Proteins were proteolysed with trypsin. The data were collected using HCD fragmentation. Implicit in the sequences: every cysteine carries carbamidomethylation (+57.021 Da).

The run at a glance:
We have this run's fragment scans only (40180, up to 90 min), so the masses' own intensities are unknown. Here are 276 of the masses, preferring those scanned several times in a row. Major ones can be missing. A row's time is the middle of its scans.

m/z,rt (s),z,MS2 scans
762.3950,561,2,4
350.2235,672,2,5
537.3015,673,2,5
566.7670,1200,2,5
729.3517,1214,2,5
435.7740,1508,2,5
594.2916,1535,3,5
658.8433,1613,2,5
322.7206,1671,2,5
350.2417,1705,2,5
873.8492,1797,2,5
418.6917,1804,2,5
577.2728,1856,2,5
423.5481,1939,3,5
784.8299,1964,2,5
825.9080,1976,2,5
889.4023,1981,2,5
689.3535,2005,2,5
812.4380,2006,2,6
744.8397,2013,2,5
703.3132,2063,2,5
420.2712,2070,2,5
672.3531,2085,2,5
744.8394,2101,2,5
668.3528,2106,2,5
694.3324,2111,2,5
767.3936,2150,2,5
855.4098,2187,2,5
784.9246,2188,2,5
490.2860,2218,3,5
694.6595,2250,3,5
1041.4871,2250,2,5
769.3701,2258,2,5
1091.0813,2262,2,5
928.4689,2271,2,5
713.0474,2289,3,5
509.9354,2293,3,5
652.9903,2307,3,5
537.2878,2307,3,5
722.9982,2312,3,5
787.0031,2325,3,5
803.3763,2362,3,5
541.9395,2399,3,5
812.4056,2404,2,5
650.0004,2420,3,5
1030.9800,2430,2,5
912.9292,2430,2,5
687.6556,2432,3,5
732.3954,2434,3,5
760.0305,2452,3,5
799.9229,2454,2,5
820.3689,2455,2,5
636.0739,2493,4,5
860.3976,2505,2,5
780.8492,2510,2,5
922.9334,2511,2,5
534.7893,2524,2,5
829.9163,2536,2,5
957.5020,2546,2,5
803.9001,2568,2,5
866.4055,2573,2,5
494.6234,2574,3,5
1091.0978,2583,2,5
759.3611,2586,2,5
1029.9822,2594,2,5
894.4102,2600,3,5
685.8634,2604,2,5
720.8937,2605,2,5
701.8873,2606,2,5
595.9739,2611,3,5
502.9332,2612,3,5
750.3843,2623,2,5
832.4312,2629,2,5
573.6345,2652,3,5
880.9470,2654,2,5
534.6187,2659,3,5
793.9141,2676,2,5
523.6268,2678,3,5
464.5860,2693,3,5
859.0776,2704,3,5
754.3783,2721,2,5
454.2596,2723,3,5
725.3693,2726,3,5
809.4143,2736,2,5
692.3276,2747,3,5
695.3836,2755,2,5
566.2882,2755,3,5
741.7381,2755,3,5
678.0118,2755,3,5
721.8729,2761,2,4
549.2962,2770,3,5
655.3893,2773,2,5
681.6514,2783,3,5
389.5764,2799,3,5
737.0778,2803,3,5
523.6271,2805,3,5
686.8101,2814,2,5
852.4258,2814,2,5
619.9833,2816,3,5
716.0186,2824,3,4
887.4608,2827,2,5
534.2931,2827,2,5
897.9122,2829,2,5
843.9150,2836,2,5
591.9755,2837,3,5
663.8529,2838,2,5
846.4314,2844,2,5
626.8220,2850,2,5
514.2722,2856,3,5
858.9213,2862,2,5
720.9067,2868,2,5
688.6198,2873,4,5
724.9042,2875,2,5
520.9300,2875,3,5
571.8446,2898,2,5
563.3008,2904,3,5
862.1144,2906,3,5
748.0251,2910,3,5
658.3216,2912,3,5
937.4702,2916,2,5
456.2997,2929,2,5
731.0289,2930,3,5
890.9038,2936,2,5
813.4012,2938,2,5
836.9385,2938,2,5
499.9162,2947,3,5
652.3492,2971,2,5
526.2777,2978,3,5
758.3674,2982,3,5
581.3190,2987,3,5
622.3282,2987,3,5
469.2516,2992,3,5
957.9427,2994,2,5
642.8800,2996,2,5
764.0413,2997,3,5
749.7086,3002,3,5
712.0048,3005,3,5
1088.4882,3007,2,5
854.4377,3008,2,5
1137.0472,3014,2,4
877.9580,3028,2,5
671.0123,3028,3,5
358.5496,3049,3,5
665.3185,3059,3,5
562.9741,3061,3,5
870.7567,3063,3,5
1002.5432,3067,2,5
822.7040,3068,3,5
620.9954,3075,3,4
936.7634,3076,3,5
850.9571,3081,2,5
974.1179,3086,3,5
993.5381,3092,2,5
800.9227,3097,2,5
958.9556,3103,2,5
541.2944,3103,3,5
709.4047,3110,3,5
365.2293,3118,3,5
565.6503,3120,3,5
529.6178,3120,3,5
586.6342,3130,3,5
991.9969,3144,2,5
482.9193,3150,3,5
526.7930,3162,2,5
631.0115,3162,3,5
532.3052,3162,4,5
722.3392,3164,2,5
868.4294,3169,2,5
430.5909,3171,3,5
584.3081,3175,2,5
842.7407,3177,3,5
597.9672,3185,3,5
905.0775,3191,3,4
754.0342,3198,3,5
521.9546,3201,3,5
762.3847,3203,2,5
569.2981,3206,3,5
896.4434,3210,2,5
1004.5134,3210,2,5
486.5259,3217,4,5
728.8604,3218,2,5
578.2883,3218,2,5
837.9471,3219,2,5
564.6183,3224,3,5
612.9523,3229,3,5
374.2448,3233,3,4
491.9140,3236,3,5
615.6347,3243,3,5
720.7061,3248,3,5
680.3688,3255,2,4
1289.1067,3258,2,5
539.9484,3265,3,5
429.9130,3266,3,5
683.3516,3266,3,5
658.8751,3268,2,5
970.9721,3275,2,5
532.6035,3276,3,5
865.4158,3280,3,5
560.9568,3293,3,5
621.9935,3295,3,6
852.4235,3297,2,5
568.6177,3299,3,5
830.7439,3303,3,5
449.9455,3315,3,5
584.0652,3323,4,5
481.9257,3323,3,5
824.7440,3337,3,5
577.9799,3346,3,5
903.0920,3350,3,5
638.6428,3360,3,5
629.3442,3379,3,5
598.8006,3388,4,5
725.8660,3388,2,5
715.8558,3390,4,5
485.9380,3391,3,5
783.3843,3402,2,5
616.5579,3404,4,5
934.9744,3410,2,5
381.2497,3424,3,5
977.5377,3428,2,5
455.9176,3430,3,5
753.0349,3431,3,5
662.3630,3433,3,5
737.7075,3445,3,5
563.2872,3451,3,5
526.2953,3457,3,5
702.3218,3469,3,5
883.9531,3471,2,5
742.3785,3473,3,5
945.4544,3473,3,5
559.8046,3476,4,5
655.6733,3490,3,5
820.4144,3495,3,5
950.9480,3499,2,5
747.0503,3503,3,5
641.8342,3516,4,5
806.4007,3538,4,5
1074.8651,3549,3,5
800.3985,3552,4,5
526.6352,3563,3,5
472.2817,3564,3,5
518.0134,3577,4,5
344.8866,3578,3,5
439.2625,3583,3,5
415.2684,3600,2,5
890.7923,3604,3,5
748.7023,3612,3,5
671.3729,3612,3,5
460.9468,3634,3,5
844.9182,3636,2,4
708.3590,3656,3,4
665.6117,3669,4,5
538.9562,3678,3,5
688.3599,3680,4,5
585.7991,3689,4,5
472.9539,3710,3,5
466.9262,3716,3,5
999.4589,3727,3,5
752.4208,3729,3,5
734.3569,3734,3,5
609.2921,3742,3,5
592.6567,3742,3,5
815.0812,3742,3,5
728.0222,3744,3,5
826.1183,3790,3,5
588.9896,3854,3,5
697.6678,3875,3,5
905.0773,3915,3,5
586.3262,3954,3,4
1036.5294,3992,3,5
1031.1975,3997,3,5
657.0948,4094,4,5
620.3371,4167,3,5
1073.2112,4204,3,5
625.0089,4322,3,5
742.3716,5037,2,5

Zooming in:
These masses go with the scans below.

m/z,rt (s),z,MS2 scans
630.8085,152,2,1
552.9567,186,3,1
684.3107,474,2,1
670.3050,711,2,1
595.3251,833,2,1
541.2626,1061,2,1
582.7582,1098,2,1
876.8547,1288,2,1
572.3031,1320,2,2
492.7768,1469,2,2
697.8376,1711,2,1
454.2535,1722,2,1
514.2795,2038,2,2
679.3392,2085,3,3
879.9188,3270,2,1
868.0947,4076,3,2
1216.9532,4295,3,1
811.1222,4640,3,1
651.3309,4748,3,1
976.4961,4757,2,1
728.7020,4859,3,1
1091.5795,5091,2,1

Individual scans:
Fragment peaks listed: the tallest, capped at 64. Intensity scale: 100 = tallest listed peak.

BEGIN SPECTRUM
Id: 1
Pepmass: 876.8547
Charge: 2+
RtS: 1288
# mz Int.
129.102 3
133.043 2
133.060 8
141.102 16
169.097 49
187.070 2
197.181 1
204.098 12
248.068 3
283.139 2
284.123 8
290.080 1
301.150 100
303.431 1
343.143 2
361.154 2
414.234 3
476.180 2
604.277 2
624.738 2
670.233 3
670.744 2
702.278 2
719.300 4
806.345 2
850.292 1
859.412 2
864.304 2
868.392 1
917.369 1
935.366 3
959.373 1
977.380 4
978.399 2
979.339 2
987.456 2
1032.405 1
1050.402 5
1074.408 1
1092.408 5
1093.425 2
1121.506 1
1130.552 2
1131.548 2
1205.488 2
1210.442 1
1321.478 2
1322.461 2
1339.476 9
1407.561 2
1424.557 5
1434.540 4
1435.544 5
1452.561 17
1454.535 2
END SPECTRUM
Proposed peptide: CSIDKDSEDCEIPAN
Estimated probability: 99%
Peak identities:
m/z 133.060: y1 +N
m/z 204.098: y2 +A
m/z 301.150: y3 +P
m/z 414.234: y4 +I
m/z 248.068: b2 +CS
m/z 361.154: b3 +I
m/z 476.180: b4 +D
m/z 604.277: b5 +K
m/z 719.300: b6 +D
m/z 935.366: b8 +SE
m/z 1050.402: b9 +D
m/z 1210.442: b10 +C
m/z 1339.476: b11 +E
m/z 1452.561: b12 +I
m/z 187.070: y2-NH3
m/z 283.139: y3-H2O
m/z 284.123: y3-NH3
m/z 343.143: b3-H2O
m/z 702.278: b6-NH3
m/z 917.369: b8-H2O
m/z 1321.478: b11-H2O
m/z 1322.461: b11-NH3
m/z 1434.540: b12-H2O
m/z 1435.544: b12-NH3
m/z 133.043: a1
m/z 1424.557: a12
m/z 141.102: internal PA-CO
m/z 169.097: internal PA
m/z 290.080: internal CE

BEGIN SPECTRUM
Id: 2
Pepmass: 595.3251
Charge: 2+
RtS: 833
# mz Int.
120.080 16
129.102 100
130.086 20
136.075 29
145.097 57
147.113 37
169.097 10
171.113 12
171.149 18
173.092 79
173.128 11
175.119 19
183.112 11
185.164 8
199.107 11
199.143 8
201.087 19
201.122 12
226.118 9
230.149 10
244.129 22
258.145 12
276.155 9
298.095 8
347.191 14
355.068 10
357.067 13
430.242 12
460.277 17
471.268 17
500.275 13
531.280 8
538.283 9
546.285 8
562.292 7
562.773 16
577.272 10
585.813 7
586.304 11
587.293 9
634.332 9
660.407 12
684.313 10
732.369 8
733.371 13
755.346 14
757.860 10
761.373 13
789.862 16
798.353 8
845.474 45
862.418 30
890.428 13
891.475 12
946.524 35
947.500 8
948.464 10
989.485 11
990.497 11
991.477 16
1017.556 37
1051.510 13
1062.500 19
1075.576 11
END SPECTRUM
Proposed peptide: TAATGQTVLAEK
Estimated probability: 99%
Peak identities:
m/z 147.113: y1 +K
m/z 276.155: y2 +E
m/z 347.191: y3 +A
m/z 460.277: y4 +L
m/z 845.474: y8
m/z 946.524: y9 +T
m/z 1017.556: y10 +A
m/z 173.092: b2 +TA
m/z 244.129: b3 +A
m/z 129.102: y1-H2O
m/z 130.086: y1-NH3
m/z 258.145: y2-H2O
m/z 500.275: y10-H2O++
m/z 226.118: b3-H2O
m/z 145.097: a2

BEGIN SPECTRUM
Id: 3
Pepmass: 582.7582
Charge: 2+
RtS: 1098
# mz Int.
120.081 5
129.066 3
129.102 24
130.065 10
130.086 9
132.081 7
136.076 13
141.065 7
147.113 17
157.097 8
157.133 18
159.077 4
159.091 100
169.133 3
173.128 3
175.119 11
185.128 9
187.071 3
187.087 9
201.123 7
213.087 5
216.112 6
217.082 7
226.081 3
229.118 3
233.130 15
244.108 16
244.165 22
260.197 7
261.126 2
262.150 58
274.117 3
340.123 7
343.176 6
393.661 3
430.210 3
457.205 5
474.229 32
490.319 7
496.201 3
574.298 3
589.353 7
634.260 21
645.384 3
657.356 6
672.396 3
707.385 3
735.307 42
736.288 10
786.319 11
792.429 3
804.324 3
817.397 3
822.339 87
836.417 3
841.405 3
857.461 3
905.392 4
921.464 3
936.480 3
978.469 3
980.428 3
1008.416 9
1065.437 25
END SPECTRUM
Proposed peptide: VGWSTCPDSR
Estimated probability: 99%
Peak identities:
m/z 175.119: y1 +R
m/z 262.150: y2 +S
m/z 474.229: y4 +PD
m/z 634.260: y5 +C
m/z 735.307: y6 +T
m/z 822.339: y7 +S
m/z 1008.416: y8 +W
m/z 1065.437: y9 +G
m/z 157.097: b2 +VG
m/z 343.176: b3 +W
m/z 430.210: b4 +S
m/z 457.205: y4-NH3
m/z 804.324: y7-H2O
m/z 496.201: y8-NH3++
m/z 129.102: a2
m/z 213.087: internal PD
m/z 216.112: internal GW-CO
m/z 244.108: internal GW
m/z 274.117: internal WS
m/z 159.091: immonium W

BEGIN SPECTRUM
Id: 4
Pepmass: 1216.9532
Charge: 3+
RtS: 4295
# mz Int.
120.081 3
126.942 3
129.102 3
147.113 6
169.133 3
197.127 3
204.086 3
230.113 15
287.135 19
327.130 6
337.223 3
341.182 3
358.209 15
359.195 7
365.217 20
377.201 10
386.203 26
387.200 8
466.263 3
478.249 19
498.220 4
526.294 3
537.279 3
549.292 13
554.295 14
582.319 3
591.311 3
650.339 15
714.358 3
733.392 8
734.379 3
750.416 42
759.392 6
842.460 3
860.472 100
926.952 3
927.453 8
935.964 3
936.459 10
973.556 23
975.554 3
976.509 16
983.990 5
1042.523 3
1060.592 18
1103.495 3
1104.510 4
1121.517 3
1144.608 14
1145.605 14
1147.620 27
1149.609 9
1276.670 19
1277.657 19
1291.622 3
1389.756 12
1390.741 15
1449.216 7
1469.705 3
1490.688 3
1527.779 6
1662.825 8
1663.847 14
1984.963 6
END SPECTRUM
Proposed peptide: TQGVPAPVPELAPADVDQTVGSELESSLPLTATTEK via the M+1 peak
Estimated probability: 70%
Competing matches: TQGVPAPVPELAPADVDQ(deam)TVGSELESSLPLTATTEK, 30%
The extra dalton could be deamidation or an isotope peak.
Peak identities for the first candidate:
m/z 147.113: y1 +K
m/z 377.201: y3 +TE
m/z 478.249: y4 +T
m/z 549.292: y5 +A
m/z 650.339: y6 +T
m/z 860.472: y8 +PL
m/z 973.556: y9 +L
m/z 1060.592: y10 +S
m/z 1147.620: y11 +S
m/z 1276.670: y12 +E
m/z 1389.756: y13 +L
m/z 1662.825: y16 +GSE
m/z 230.113: b2 +TQ
m/z 287.135: b3 +G
m/z 386.203: b4 +V
m/z 554.295: b6 +PA
m/z 750.416: b8 +PV
m/z 976.509: b10 +PE
m/z 129.102: y1-H2O
m/z 359.195: y3-H2O
m/z 842.460: y8-H2O
m/z 733.392: b8-NH3
m/z 358.209: a4
m/z 169.133: internal VP-CO
m/z 197.127: internal VP
m/z 365.217: internal VPAP
m/z 498.220: internal PADVD
m/z 591.311: internal PAPVPE

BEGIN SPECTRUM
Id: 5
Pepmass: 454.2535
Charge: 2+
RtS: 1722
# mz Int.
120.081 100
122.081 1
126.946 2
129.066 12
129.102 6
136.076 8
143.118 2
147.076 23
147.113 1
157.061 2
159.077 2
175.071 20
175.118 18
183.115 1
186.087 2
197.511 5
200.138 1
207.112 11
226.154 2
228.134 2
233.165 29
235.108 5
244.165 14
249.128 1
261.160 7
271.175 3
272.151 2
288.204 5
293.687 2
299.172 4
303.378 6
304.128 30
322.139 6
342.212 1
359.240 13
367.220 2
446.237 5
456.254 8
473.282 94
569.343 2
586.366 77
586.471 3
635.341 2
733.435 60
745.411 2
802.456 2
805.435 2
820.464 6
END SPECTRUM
Proposed peptide: SSFINAIR
Estimated probability: 99%
Peak identities:
m/z 175.118: y1 +R
m/z 288.204: y2 +I
m/z 359.240: y3 +A
m/z 473.282: y4 +N
m/z 586.366: y5 +I
m/z 293.687: y5++
m/z 733.435: y6 +F
m/z 367.220: y6++
m/z 820.464: y7 +S
m/z 175.071: b2 +SS
m/z 322.139: b3 +F
m/z 271.175: y2-NH3
m/z 342.212: y3-NH3
m/z 456.254: y4-NH3
m/z 569.343: y5-NH3
m/z 802.456: y7-H2O
m/z 157.061: b2-H2O
m/z 304.128: b3-H2O
m/z 147.076: a2
m/z 186.087: internal NA
m/z 200.138: internal IN-CO
m/z 207.112: internal SF-CO
m/z 228.134: internal IN
m/z 233.165: internal FI-CO
m/z 235.108: internal SF
m/z 261.160: internal FI
m/z 299.172: internal INA
m/z 446.237: internal FINA
m/z 120.081: immonium F

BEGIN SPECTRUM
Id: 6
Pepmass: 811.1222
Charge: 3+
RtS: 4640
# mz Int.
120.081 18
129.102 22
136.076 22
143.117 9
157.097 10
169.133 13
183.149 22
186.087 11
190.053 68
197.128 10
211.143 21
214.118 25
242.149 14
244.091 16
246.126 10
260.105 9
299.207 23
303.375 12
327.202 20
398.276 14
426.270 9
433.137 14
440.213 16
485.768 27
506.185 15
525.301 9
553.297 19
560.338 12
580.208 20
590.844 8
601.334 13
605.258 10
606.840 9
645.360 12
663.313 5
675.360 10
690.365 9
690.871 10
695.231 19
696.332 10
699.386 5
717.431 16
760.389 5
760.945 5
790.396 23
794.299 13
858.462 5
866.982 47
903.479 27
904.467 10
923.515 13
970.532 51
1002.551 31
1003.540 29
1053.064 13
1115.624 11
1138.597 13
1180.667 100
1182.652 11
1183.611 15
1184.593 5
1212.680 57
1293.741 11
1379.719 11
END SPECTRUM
Proposed peptide: GVGLVCLPDLNIPLPLDDLNKR
Estimated probability: 90%
Peak identities:
m/z 645.360: y5
m/z 760.389: y6 +D
m/z 970.532: y8 +PL
m/z 485.768: y8++
m/z 1180.667: y10 +PL
m/z 590.844: y10++
m/z 1293.741: y11 +I
m/z 760.945: y13++ +LN
m/z 866.982: y15++ +PD
m/z 923.515: y16++ +L
m/z 1003.540: y17++ +C
m/z 1053.064: y18++ +V
m/z 157.097: b2 +GV
m/z 214.118: b3 +G
m/z 327.202: b4 +L
m/z 426.270: b5 +V
m/z 699.386: b7 +CL
m/z 1138.597: b11
m/z 858.462: y15-NH3++
m/z 129.102: a2
m/z 299.207: a4
m/z 398.276: a5
m/z 440.213: internal PDLN
m/z 553.297: internal PDLNI

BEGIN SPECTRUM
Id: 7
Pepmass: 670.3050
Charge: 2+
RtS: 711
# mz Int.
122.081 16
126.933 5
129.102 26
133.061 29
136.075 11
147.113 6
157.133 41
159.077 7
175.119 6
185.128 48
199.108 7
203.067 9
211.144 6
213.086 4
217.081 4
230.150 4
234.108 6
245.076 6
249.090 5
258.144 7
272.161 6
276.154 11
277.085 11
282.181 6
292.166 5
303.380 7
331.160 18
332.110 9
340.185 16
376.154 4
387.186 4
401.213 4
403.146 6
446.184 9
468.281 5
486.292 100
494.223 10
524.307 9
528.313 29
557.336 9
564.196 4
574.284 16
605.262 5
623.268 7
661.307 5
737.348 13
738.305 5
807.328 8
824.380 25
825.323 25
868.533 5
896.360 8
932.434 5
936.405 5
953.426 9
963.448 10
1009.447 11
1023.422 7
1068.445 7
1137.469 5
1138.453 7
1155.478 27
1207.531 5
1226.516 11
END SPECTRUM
Proposed peptide: IASDESYKDPTN
Estimated probability: 99%
Peak identities:
m/z 133.061: y1 +N
m/z 234.108: y2 +T
m/z 331.160: y3 +P
m/z 446.184: y4 +D
m/z 574.284: y5 +K
m/z 737.348: y6 +Y
m/z 824.380: y7 +S
m/z 953.426: y8 +E
m/z 1068.445: y9 +D
m/z 1155.478: y10 +S
m/z 1226.516: y11 +A
m/z 185.128: b2 +IA
m/z 272.161: b3 +S
m/z 387.186: b4 +D
m/z 1009.447: b9
m/z 1207.531: b11 +PT
m/z 217.081: y2-NH3
m/z 936.405: y8-NH3
m/z 1137.469: y10-H2O
m/z 1138.453: y10-NH3
m/z 157.133: a2
m/z 661.307: precursor-H2O++
m/z 159.077: internal AS
m/z 199.108: internal PT
m/z 203.067: internal SD
m/z 213.086: internal DP
m/z 245.076: internal DE
m/z 292.166: internal YK
m/z 332.110: internal SDE
m/z 403.146: internal ASDE
m/z 494.223: internal SYKD
m/z 136.075: immonium Y

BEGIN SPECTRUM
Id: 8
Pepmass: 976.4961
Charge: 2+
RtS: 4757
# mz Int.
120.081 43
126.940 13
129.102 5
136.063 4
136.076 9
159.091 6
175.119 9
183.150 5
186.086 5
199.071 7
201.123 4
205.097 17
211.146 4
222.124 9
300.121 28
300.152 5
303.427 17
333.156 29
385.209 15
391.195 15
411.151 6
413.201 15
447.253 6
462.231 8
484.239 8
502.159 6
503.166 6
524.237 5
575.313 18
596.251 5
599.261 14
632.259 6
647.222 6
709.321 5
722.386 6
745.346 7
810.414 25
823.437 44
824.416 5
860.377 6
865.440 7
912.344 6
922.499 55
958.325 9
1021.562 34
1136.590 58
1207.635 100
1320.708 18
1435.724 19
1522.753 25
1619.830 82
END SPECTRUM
Proposed peptide: FGQPSDIADVVTFLASER
Estimated probability: 99%
Peak identities:
m/z 175.119: y1 +R
m/z 391.195: y3 +SE
m/z 462.231: y4 +A
m/z 575.313: y5 +L
m/z 722.386: y6 +F
m/z 823.437: y7 +T
m/z 922.499: y8 +V
m/z 1021.562: y9 +V
m/z 1136.590: y10 +D
m/z 1207.635: y11 +A
m/z 1320.708: y12 +I
m/z 1435.724: y13 +D
m/z 1522.753: y14 +S
m/z 1619.830: y15 +P
m/z 810.414: y15++
m/z 205.097: b2 +FG
m/z 333.156: b3 +Q
m/z 632.259: b6 +PSD
m/z 745.346: b7 +I
m/z 865.440: y16-H2O++
m/z 186.086: internal GQ
m/z 201.123: internal VT
m/z 300.121: internal PSD
m/z 300.152: internal DIA
m/z 385.209: internal ADVV
m/z 413.201: internal PSDI
m/z 484.239: internal PSDIA
m/z 120.081: immonium F

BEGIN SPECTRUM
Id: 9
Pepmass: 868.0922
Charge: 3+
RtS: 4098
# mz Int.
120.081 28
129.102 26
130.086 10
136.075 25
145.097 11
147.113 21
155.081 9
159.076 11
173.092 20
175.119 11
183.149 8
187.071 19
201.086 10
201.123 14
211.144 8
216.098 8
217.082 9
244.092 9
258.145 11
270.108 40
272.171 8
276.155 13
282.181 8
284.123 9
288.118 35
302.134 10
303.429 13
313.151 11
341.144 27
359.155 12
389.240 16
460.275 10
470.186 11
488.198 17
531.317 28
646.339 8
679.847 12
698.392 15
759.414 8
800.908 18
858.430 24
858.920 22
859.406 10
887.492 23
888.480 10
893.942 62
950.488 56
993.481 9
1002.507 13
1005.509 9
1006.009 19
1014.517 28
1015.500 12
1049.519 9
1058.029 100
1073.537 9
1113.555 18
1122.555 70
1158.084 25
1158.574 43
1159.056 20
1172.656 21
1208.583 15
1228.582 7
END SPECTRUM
Proposed peptide: ADTAESQIADLEREADQLDAALEK
Estimated probability: 99%
Peak identities:
m/z 147.113: y1 +K
m/z 276.155: y2 +E
m/z 389.240: y3 +L
m/z 460.275: y4 +A
m/z 531.317: y5 +A
m/z 646.339: y6 +D
m/z 759.414: y7 +L
m/z 887.492: y8 +Q
m/z 1002.507: y9 +D
m/z 1073.537: y10 +A
m/z 679.847: y12++ +RE
m/z 800.908: y14++ +LE
m/z 858.430: y15++ +D
m/z 893.942: y16++ +A
m/z 950.488: y17++ +I
m/z 1014.517: y18++ +Q
m/z 1058.029: y19++ +S
m/z 1122.555: y20++ +E
m/z 1158.084: y21++ +A
m/z 1208.583: y22++ +T
m/z 187.071: b2 +AD
m/z 288.118: b3 +T
m/z 359.155: b4 +A
m/z 488.198: b5 +E
m/z 1228.582: b23++
m/z 129.102: y1-H2O
m/z 130.086: y1-NH3
m/z 258.145: y2-H2O
m/z 1005.509: y18-H2O++
m/z 1006.009: y18-NH3++
m/z 1049.519: y19-NH3++
m/z 1113.555: y20-H2O++
m/z 270.108: b3-H2O
m/z 341.144: b4-H2O
m/z 470.186: b5-H2O
m/z 159.076: a2
m/z 145.097: internal TA-CO
m/z 155.081: internal TA-H2O
m/z 173.092: internal TA
m/z 201.086: internal AE
m/z 216.098: internal SQ
m/z 217.082: internal DT
m/z 244.092: internal DQ
m/z 284.123: internal TAE-H2O
m/z 302.134: internal TAE

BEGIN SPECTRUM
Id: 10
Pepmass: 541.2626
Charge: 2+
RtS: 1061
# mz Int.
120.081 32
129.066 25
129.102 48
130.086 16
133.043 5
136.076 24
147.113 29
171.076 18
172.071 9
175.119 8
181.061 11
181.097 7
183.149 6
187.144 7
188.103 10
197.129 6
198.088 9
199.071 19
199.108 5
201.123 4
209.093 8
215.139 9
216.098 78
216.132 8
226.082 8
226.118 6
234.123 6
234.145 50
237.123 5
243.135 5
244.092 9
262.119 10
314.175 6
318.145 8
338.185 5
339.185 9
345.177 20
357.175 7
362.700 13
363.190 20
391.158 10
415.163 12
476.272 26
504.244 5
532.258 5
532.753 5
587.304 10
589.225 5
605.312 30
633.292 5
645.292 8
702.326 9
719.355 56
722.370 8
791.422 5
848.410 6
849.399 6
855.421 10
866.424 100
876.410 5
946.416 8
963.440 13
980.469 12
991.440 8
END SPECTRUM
Proposed peptide: TNFNELESK
Estimated probability: 99%
Peak identities:
m/z 147.113: y1 +K
m/z 234.145: y2 +S
m/z 363.190: y3 +E
m/z 476.272: y4 +L
m/z 605.312: y5 +E
m/z 719.355: y6 +N
m/z 866.424: y7 +F
m/z 980.469: y8 +N
m/z 216.098: b2 +TN
m/z 129.102: y1-H2O
m/z 130.086: y1-NH3
m/z 216.132: y2-H2O
m/z 345.177: y3-H2O
m/z 587.304: y5-H2O
m/z 702.326: y6-NH3
m/z 848.410: y7-H2O
m/z 849.399: y7-NH3
m/z 963.440: y8-NH3
m/z 198.088: b2-H2O
m/z 199.071: b2-NH3
m/z 589.225: b5-NH3
m/z 188.103: a2
m/z 532.258: precursor-H2O++
m/z 532.753: precursor-NH3++
m/z 215.139: internal EL-CO
m/z 226.082: internal NE-H2O
m/z 234.123: internal NF-CO
m/z 243.135: internal EL
m/z 244.092: internal NE
m/z 262.119: internal NF
m/z 357.175: internal NEL
m/z 391.158: internal FNE
m/z 504.244: internal FNEL
m/z 120.081: immonium F

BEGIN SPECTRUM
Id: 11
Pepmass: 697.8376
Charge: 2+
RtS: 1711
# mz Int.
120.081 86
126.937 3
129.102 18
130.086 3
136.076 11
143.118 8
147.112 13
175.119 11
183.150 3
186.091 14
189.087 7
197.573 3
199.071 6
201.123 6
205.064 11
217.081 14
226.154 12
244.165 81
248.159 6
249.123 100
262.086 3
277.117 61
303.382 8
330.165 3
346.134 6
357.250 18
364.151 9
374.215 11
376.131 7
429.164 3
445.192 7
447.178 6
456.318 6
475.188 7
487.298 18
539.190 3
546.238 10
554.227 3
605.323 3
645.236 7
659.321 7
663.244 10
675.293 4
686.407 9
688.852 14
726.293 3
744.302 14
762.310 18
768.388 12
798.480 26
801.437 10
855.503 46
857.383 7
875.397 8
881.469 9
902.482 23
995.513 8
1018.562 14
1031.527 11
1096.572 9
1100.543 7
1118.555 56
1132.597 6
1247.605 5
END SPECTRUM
Proposed peptide: FESETDTEVIPK
Estimated probability: 99%
Peak identities:
m/z 147.112: y1 +K
m/z 244.165: y2 +P
m/z 357.250: y3 +I
m/z 456.318: y4 +V
m/z 686.407: y6 +TE
m/z 801.437: y7 +D
m/z 902.482: y8 +T
m/z 1031.527: y9 +E
m/z 1118.555: y10 +S
m/z 1247.605: y11 +E
m/z 277.117: b2 +FE
m/z 364.151: b3 +S
m/z 129.102: y1-H2O
m/z 130.086: y1-NH3
m/z 226.154: y2-H2O
m/z 1100.543: y10-H2O
m/z 346.134: b3-H2O
m/z 475.188: b4-H2O
m/z 249.123: a2
m/z 189.087: internal ES-CO
m/z 199.071: internal ES-H2O
m/z 217.081: internal ES
m/z 330.165: internal TEV
m/z 445.192: internal DTEV
m/z 120.081: immonium F

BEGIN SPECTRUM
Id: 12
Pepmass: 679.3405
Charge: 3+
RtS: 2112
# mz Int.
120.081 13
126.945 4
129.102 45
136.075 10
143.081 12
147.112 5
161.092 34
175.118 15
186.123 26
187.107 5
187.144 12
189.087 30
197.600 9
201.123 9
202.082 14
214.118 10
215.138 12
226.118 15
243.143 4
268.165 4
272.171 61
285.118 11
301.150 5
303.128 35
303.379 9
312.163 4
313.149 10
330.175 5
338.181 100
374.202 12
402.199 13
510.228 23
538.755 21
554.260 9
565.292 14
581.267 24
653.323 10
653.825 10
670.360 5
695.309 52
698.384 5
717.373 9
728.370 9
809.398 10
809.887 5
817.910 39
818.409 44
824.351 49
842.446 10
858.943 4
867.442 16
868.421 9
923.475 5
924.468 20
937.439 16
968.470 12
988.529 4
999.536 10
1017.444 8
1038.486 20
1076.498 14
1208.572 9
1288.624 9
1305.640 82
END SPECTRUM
Proposed peptide: TSNVSNKPGLTLENAGDYR
Estimated probability: 99%
Peak identities:
m/z 175.118: y1 +R
m/z 338.181: y2 +Y
m/z 510.228: y4 +GD
m/z 581.267: y5 +A
m/z 695.309: y6 +N
m/z 824.351: y7 +E
m/z 937.439: y8 +L
m/z 1038.486: y9 +T
m/z 1208.572: y11 +GL
m/z 1305.640: y12 +P
m/z 653.323: y12++
m/z 717.373: y13++ +K
m/z 817.910: y15++ +SN
m/z 867.442: y16++ +V
m/z 924.468: y17++ +N
m/z 189.087: b2 +TS
m/z 303.128: b3 +N
m/z 402.199: b4 +V
m/z 728.370: b14++
m/z 1288.624: y12-NH3
m/z 809.398: y15-NH3++
m/z 285.118: b3-H2O
m/z 868.421: b9-NH3
m/z 161.092: a2
m/z 374.202: a4
m/z 186.123: internal NV-CO
m/z 187.107: internal VS
m/z 187.144: internal LT-CO
m/z 202.082: internal SN
m/z 214.118: internal NV
m/z 215.138: internal LT
m/z 243.143: internal NK
m/z 268.165: internal PGL
m/z 301.150: internal SNV
m/z 312.163: internal SNK-H2O
m/z 330.175: internal SNK
m/z 136.075: immonium Y
m/z 653.825: y12++ iso1
m/z 818.409: y15++ iso1

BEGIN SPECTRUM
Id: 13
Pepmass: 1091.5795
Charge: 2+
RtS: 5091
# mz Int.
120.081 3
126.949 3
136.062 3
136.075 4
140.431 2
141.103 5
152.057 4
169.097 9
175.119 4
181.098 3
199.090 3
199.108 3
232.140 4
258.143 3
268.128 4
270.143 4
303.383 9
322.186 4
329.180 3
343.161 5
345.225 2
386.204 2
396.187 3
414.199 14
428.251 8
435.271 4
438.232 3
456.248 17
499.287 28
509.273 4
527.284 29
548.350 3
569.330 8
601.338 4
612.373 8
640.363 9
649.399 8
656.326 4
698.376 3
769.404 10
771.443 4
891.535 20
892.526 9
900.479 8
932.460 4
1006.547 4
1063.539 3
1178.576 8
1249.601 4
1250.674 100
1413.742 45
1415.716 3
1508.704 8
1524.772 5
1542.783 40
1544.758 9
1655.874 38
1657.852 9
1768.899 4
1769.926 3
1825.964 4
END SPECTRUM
Proposed peptide: APTSGIIEYPFDLETIIFR
Estimated probability: 99%
Peak identities:
m/z 175.119: y1 +R
m/z 322.186: y2 +F
m/z 435.271: y3 +I
m/z 548.350: y4 +I
m/z 649.399: y5 +T
m/z 891.535: y7 +LE
m/z 1006.547: y8 +D
m/z 1250.674: y10 +PF
m/z 1413.742: y11 +Y
m/z 1542.783: y12 +E
m/z 1655.874: y13 +I
m/z 1825.964: y15 +GI
m/z 169.097: b2 +AP
m/z 270.143: b3 +T
m/z 414.199: b5 +SG
m/z 527.284: b6 +I
m/z 640.363: b7 +I
m/z 769.404: b8 +E
m/z 932.460: b9 +Y
m/z 698.376: y11-H2O++
m/z 1524.772: y12-H2O
m/z 396.187: b5-H2O
m/z 509.273: b6-H2O
m/z 141.103: a2
m/z 386.204: a5
m/z 499.287: a6
m/z 612.373: a7
m/z 181.098: internal PT-H2O
m/z 199.108: internal PT
m/z 258.143: internal SGI
m/z 343.161: internal PTSG
m/z 569.330: internal PTSGII
m/z 120.081: immonium F
m/z 136.075: immonium Y

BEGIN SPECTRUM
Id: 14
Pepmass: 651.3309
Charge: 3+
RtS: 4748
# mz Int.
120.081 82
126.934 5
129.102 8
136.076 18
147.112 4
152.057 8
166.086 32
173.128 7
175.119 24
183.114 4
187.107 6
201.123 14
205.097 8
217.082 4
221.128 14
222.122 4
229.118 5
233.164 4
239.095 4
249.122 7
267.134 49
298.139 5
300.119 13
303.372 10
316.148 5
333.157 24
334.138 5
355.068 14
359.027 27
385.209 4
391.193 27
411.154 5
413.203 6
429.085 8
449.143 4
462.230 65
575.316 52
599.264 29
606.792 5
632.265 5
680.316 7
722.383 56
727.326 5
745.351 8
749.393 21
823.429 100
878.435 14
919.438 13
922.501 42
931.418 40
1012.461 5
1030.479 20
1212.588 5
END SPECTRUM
Same neutral mass as scan 8, at another charge and at about the same time. Recurring here: scan 8's b7, y1, y3, y4, y5, y6, y7 and y8.
Proposed peptide: FGQPSDIADVVTFLASER
Estimated probability: 99%
Peak identities:
m/z 175.119: y1 +R
m/z 391.193: y3 +SE
m/z 462.230: y4 +A
m/z 575.316: y5 +L
m/z 722.383: y6 +F
m/z 823.429: y7 +T
m/z 922.501: y8 +V
m/z 205.097: b2 +FG
m/z 333.157: b3 +Q
m/z 632.265: b6 +PSD
m/z 745.351: b7 +I
m/z 931.418: b9 +AD
m/z 1030.479: b10 +V
m/z 1012.461: b10-H2O
m/z 1212.588: b12-H2O
m/z 173.128: internal VT-CO
m/z 183.114: internal VT-H2O
m/z 201.123: internal VT
m/z 217.082: internal SE
m/z 221.128: internal TF-CO
m/z 229.118: internal DI
m/z 249.122: internal TF
m/z 298.139: internal SDI-H2O
m/z 300.119: internal PSD
m/z 316.148: internal SDI
m/z 385.209: internal ADVV
m/z 413.203: internal PSDI
m/z 599.264: internal PSDIAD
m/z 120.081: immonium F

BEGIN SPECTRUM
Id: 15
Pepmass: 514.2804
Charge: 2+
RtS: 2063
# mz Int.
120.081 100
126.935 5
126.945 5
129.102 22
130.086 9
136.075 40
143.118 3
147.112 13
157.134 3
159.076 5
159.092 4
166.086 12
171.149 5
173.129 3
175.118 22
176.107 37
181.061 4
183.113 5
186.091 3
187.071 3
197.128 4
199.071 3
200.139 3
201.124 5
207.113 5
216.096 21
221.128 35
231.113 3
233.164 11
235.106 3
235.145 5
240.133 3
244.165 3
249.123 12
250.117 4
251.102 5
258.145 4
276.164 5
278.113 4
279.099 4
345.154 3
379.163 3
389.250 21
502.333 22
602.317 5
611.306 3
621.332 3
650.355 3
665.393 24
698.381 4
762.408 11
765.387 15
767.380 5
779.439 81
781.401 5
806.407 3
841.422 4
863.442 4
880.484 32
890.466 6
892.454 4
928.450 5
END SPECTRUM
Proposed peptide: FTNYLLTR
Estimated probability: 99%
Peak identities:
m/z 175.118: y1 +R
m/z 276.164: y2 +T
m/z 389.250: y3 +L
m/z 502.333: y4 +L
m/z 665.393: y5 +Y
m/z 779.439: y6 +N
m/z 880.484: y7 +T
m/z 249.123: b2 +FT
m/z 762.408: y6-NH3
m/z 231.113: b2-H2O
m/z 345.154: b3-H2O
m/z 221.128: a2
m/z 216.096: internal TN
m/z 250.117: internal NY-CO
m/z 278.113: internal NY
m/z 379.163: internal TNY
m/z 120.081: immonium F
m/z 136.075: immonium Y

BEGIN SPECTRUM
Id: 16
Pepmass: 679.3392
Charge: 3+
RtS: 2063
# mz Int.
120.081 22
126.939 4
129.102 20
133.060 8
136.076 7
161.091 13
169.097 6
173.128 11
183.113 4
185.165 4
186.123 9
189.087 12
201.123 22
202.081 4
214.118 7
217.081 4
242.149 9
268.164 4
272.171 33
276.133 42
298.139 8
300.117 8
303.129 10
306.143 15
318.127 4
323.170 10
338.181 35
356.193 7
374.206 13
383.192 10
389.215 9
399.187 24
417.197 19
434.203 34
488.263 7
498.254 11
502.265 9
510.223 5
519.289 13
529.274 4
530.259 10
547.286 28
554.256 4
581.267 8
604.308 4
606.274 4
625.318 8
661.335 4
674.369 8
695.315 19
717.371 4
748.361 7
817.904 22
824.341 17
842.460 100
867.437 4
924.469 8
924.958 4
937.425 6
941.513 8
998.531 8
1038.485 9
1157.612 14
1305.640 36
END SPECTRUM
The same precursor as scan 12. Recurring here: that scan's y7, y8, y9, y12, y13++, y15++, y16++ and y17++.
Proposed peptide: TSNVSNKPGLTLENAGDYR
Estimated probability: 99%
Peak identities:
m/z 338.181: y2 +YR
m/z 510.223: y4 +GD
m/z 581.267: y5 +A
m/z 695.315: y6 +N
m/z 824.341: y7 +E
m/z 937.425: y8 +L
m/z 1038.485: y9 +T
m/z 1305.640: y12 +PGL
m/z 717.371: y13++ +K
m/z 817.904: y15++ +SN
m/z 867.437: y16++ +V
m/z 924.469: y17++ +N
m/z 189.087: b2 +TS
m/z 303.129: b3 +N
m/z 998.531: b10
m/z 161.091: a2
m/z 268.164: internal PGL
m/z 136.076: immonium Y

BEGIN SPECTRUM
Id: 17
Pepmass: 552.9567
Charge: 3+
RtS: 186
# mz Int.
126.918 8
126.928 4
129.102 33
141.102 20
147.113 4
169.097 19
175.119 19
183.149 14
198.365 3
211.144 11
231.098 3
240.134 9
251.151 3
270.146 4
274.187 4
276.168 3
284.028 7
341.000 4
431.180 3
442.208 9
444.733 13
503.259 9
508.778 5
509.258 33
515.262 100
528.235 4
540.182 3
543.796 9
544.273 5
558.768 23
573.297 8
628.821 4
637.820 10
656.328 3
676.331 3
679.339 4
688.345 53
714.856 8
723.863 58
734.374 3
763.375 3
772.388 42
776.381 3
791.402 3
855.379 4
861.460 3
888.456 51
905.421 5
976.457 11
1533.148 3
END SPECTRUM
Proposed peptide: IPATEEKPGSGTAKDR
Estimated probability: 99%
Peak identities:
m/z 175.119: y1 +R
m/z 734.374: y7
m/z 791.402: y8 +G
m/z 888.456: y9 +P
m/z 444.733: y9++
m/z 508.778: y10++ +K
m/z 573.297: y11++ +E
m/z 637.820: y12++ +E
m/z 688.345: y13++ +T
m/z 723.863: y14++ +A
m/z 772.388: y15++ +P
m/z 515.262: y15+++
m/z 211.144: b2 +IP
m/z 628.821: y12-H2O++
m/z 679.339: y13-H2O++
m/z 714.856: y14-H2O++
m/z 763.375: y15-H2O++
m/z 183.149: a2
m/z 141.102: internal PA-CO
m/z 169.097: internal PA
m/z 231.098: internal TE
m/z 270.146: internal PAT
m/z 431.180: internal ATEE
m/z 656.328: internal PATEEK

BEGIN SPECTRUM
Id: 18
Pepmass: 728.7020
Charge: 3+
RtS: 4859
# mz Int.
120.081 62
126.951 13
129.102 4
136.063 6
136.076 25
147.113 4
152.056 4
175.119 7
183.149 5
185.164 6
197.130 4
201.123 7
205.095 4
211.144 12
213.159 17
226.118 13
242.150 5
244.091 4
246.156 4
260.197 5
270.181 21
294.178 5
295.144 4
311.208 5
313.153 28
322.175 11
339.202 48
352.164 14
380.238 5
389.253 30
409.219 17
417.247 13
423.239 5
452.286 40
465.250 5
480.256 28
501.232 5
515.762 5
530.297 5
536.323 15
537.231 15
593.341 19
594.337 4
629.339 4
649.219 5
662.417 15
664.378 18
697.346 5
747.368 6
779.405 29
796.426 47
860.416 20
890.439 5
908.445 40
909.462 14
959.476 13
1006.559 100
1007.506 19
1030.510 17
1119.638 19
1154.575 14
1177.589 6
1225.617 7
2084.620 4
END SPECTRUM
Proposed peptide: AGLSGDPVYVAFVEDAIAYAR
Estimated probability: 99%
Peak identities:
m/z 175.119: y1 +R
m/z 246.156: y2 +A
m/z 409.219: y3 +Y
m/z 480.256: y4 +A
m/z 593.341: y5 +I
m/z 664.378: y6 +A
m/z 779.405: y7 +D
m/z 908.445: y8 +E
m/z 1007.506: y9 +V
m/z 1154.575: y10 +F
m/z 1225.617: y11 +A
m/z 242.150: b3 +AGL
m/z 501.232: b6 +SGD
m/z 697.346: b8 +PV
m/z 860.416: b9 +Y
m/z 959.476: b10 +V
m/z 1030.510: b11 +A
m/z 1177.589: b12 +F
m/z 890.439: y8-H2O
m/z 417.247: internal VAFV
m/z 530.297: internal PVYVA
m/z 120.081: immonium F
m/z 136.076: immonium Y

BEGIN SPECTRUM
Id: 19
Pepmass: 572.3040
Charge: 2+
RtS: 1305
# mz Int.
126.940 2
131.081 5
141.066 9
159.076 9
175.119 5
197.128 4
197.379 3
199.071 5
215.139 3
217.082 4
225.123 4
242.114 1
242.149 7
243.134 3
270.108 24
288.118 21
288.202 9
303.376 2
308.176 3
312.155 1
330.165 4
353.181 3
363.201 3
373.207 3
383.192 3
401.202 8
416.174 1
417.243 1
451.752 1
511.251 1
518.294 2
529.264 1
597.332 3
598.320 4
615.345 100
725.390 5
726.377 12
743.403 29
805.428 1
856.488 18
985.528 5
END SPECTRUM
Proposed peptide: ASELQPTELR
Estimated probability: 99%
Peak identities:
m/z 175.119: y1 +R
m/z 288.202: y2 +L
m/z 417.243: y3 +E
m/z 518.294: y4 +T
m/z 615.345: y5 +P
m/z 308.176: y5++
m/z 743.403: y6 +Q
m/z 856.488: y7 +L
m/z 985.528: y8 +E
m/z 159.076: b2 +AS
m/z 288.118: b3 +E
m/z 401.202: b4 +L
m/z 529.264: b5 +Q
m/z 597.332: y5-H2O
m/z 598.320: y5-NH3
m/z 725.390: y6-H2O
m/z 726.377: y6-NH3
m/z 363.201: y6-H2O++
m/z 141.066: b2-H2O
m/z 270.108: b3-H2O
m/z 383.192: b4-H2O
m/z 511.251: b5-H2O
m/z 131.081: a2
m/z 373.207: a4
m/z 199.071: internal SE-H2O
m/z 215.139: internal EL-CO
m/z 217.082: internal SE
m/z 225.123: internal EL-H2O
m/z 242.149: internal LQ
m/z 243.134: internal EL
m/z 312.155: internal SEL-H2O
m/z 330.165: internal SEL

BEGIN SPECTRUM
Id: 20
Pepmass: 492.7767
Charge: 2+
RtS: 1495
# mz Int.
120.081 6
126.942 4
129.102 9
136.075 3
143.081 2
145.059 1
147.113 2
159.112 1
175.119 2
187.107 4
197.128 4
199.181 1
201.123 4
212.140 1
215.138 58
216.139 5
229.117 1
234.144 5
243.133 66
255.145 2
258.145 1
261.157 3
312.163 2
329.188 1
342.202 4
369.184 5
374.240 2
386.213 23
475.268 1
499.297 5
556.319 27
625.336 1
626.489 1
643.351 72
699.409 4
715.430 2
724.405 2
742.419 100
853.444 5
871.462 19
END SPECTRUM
Proposed peptide: LEVSGIGGPR
Estimated probability: 99%
Peak identities:
m/z 175.119: y1 +R
m/z 386.213: y4 +GGP
m/z 499.297: y5 +I
m/z 556.319: y6 +G
m/z 643.351: y7 +S
m/z 742.419: y8 +V
m/z 871.462: y9 +E
m/z 243.133: b2 +LE
m/z 342.202: b3 +V
m/z 255.145: y2-NH3
m/z 312.163: y3-NH3
m/z 369.184: y4-NH3
m/z 625.336: y7-H2O
m/z 724.405: y8-H2O
m/z 853.444: y9-H2O
m/z 215.138: a2
m/z 145.059: internal SG
m/z 159.112: internal VS-CO
m/z 187.107: internal VS
m/z 201.123: internal EV-CO
m/z 229.117: internal EV
m/z 258.145: internal SGI

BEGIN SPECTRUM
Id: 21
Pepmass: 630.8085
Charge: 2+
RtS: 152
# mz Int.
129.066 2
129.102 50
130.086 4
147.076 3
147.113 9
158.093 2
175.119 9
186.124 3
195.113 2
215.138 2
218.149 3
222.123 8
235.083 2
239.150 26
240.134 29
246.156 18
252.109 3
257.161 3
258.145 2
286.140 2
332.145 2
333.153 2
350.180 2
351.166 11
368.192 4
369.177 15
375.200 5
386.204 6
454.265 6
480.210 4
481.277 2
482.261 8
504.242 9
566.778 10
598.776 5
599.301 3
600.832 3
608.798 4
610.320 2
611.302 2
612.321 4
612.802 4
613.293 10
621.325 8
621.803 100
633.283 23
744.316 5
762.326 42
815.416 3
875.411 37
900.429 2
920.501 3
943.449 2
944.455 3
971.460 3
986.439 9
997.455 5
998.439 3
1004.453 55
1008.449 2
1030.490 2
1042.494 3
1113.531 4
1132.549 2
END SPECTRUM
Proposed peptide: QKEIEEEEAR
Estimated probability: 99%
Peak identities:
m/z 175.119: y1 +R
m/z 246.156: y2 +A
m/z 375.200: y3 +E
m/z 504.242: y4 +E
m/z 633.283: y5 +E
m/z 762.326: y6 +E
m/z 875.411: y7 +I
m/z 1004.453: y8 +E
m/z 1132.549: y9 +K
m/z 566.778: y9++
m/z 257.161: b2 +QK
m/z 386.204: b3 +E
m/z 158.093: y1-NH3
m/z 744.316: y6-H2O
m/z 986.439: y8-H2O
m/z 239.150: b2-H2O
m/z 240.134: b2-NH3
m/z 368.192: b3-H2O
m/z 369.177: b3-NH3
m/z 481.277: b4-H2O
m/z 482.261: b4-NH3
m/z 610.320: b5-H2O
m/z 611.302: b5-NH3
m/z 997.455: b8-H2O
m/z 998.439: b8-NH3
m/z 621.803: precursor-H2O++
m/z 258.145: internal KE

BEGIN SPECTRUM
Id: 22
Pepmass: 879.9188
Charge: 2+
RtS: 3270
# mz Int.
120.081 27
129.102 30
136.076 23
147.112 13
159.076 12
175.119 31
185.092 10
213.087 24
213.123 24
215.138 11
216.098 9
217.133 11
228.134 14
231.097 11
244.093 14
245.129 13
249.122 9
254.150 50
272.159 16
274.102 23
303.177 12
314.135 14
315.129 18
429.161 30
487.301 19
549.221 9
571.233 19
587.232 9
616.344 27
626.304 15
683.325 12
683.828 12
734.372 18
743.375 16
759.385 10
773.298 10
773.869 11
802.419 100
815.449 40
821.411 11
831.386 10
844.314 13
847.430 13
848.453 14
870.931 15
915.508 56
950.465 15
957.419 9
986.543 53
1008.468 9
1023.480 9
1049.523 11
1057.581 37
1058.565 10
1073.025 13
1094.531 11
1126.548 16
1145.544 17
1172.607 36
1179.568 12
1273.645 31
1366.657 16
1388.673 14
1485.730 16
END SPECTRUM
Proposed peptide: TGDPDTDAAIWEAIQR
Estimated probability: 99%
Peak identities:
m/z 175.119: y1 +R
m/z 303.177: y2 +Q
m/z 487.301: y4 +AI
m/z 616.344: y5 +E
m/z 802.419: y6 +W
m/z 915.508: y7 +I
m/z 986.543: y8 +A
m/z 1057.581: y9 +A
m/z 1172.607: y10 +D
m/z 1273.645: y11 +T
m/z 1388.673: y12 +D
m/z 1485.730: y13 +P
m/z 743.375: y13++
m/z 159.076: b2 +TG
m/z 274.102: b3 +D
m/z 587.232: b6 +PDT
m/z 773.298: b8 +DA
m/z 957.419: b10 +AI
m/z 734.372: y13-H2O++
m/z 185.092: internal DP-CO
m/z 213.087: internal DP
m/z 314.135: internal PDT
m/z 429.161: internal DPDT
m/z 571.233: internal PDTDAA

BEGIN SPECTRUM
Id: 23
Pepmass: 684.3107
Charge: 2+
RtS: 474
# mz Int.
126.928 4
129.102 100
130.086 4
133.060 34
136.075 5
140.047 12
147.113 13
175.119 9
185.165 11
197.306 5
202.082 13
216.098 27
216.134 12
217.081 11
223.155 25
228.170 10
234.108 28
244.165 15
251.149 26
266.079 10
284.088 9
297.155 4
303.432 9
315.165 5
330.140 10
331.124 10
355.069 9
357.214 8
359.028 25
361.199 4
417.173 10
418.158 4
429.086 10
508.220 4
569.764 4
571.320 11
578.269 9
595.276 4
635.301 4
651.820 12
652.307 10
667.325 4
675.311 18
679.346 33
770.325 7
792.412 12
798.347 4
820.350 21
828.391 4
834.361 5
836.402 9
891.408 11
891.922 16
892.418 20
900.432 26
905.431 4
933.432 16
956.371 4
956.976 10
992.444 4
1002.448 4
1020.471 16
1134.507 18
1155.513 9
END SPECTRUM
Proposed peptide: VKESCTDLSNTN
Estimated probability: 99%
Peak identities:
m/z 133.060: y1 +N
m/z 234.108: y2 +T
m/z 228.170: b2 +VK
m/z 357.214: b3 +E
m/z 820.350: b7
m/z 933.432: b8 +L
m/z 1020.471: b9 +S
m/z 1134.507: b10 +N
m/z 216.098: y2-H2O
m/z 217.081: y2-NH3
m/z 330.140: y3-H2O
m/z 331.124: y3-NH3
m/z 417.173: y4-H2O
m/z 418.158: y4-NH3
m/z 1002.448: b9-H2O
m/z 297.155: internal LSN-H2O
m/z 315.165: internal LSN

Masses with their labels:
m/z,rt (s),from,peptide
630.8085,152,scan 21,QKEIEEEEAR
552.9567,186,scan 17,IPATEEKPGSGTAKDR
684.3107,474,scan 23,VKESCTDLSNTN
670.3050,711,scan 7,IASDESYKDPTN
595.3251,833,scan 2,TAATGQTVLAEK
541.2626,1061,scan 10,TNFNELESK
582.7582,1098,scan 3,VGWSTCPDSR
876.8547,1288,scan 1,CSIDKDSEDCEIPAN
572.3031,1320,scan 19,ASELQPTELR
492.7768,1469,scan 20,LEVSGIGGPR
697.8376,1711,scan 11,FESETDTEVIPK
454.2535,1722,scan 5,SSFINAIR
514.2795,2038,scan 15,FTNYLLTR
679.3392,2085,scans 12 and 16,TSNVSNKPGLTLENAGDYR
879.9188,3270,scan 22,TGDPDTDAAIWEAIQR
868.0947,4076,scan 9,ADTAESQIADLEREADQLDAALEK
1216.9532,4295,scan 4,TQGVPAPVPELAPADVDQTVGSELESSLPLTATTEK via the M+1 peak (uncertain)
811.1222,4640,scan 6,GVGLVCLPDLNIPLPLDDLNKR
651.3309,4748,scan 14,FGQPSDIADVVTFLASER
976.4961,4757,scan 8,FGQPSDIADVVTFLASER
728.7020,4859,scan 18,AGLSGDPVYVAFVEDAIAYAR
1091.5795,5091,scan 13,APTSGIIEYPFDLETIIFR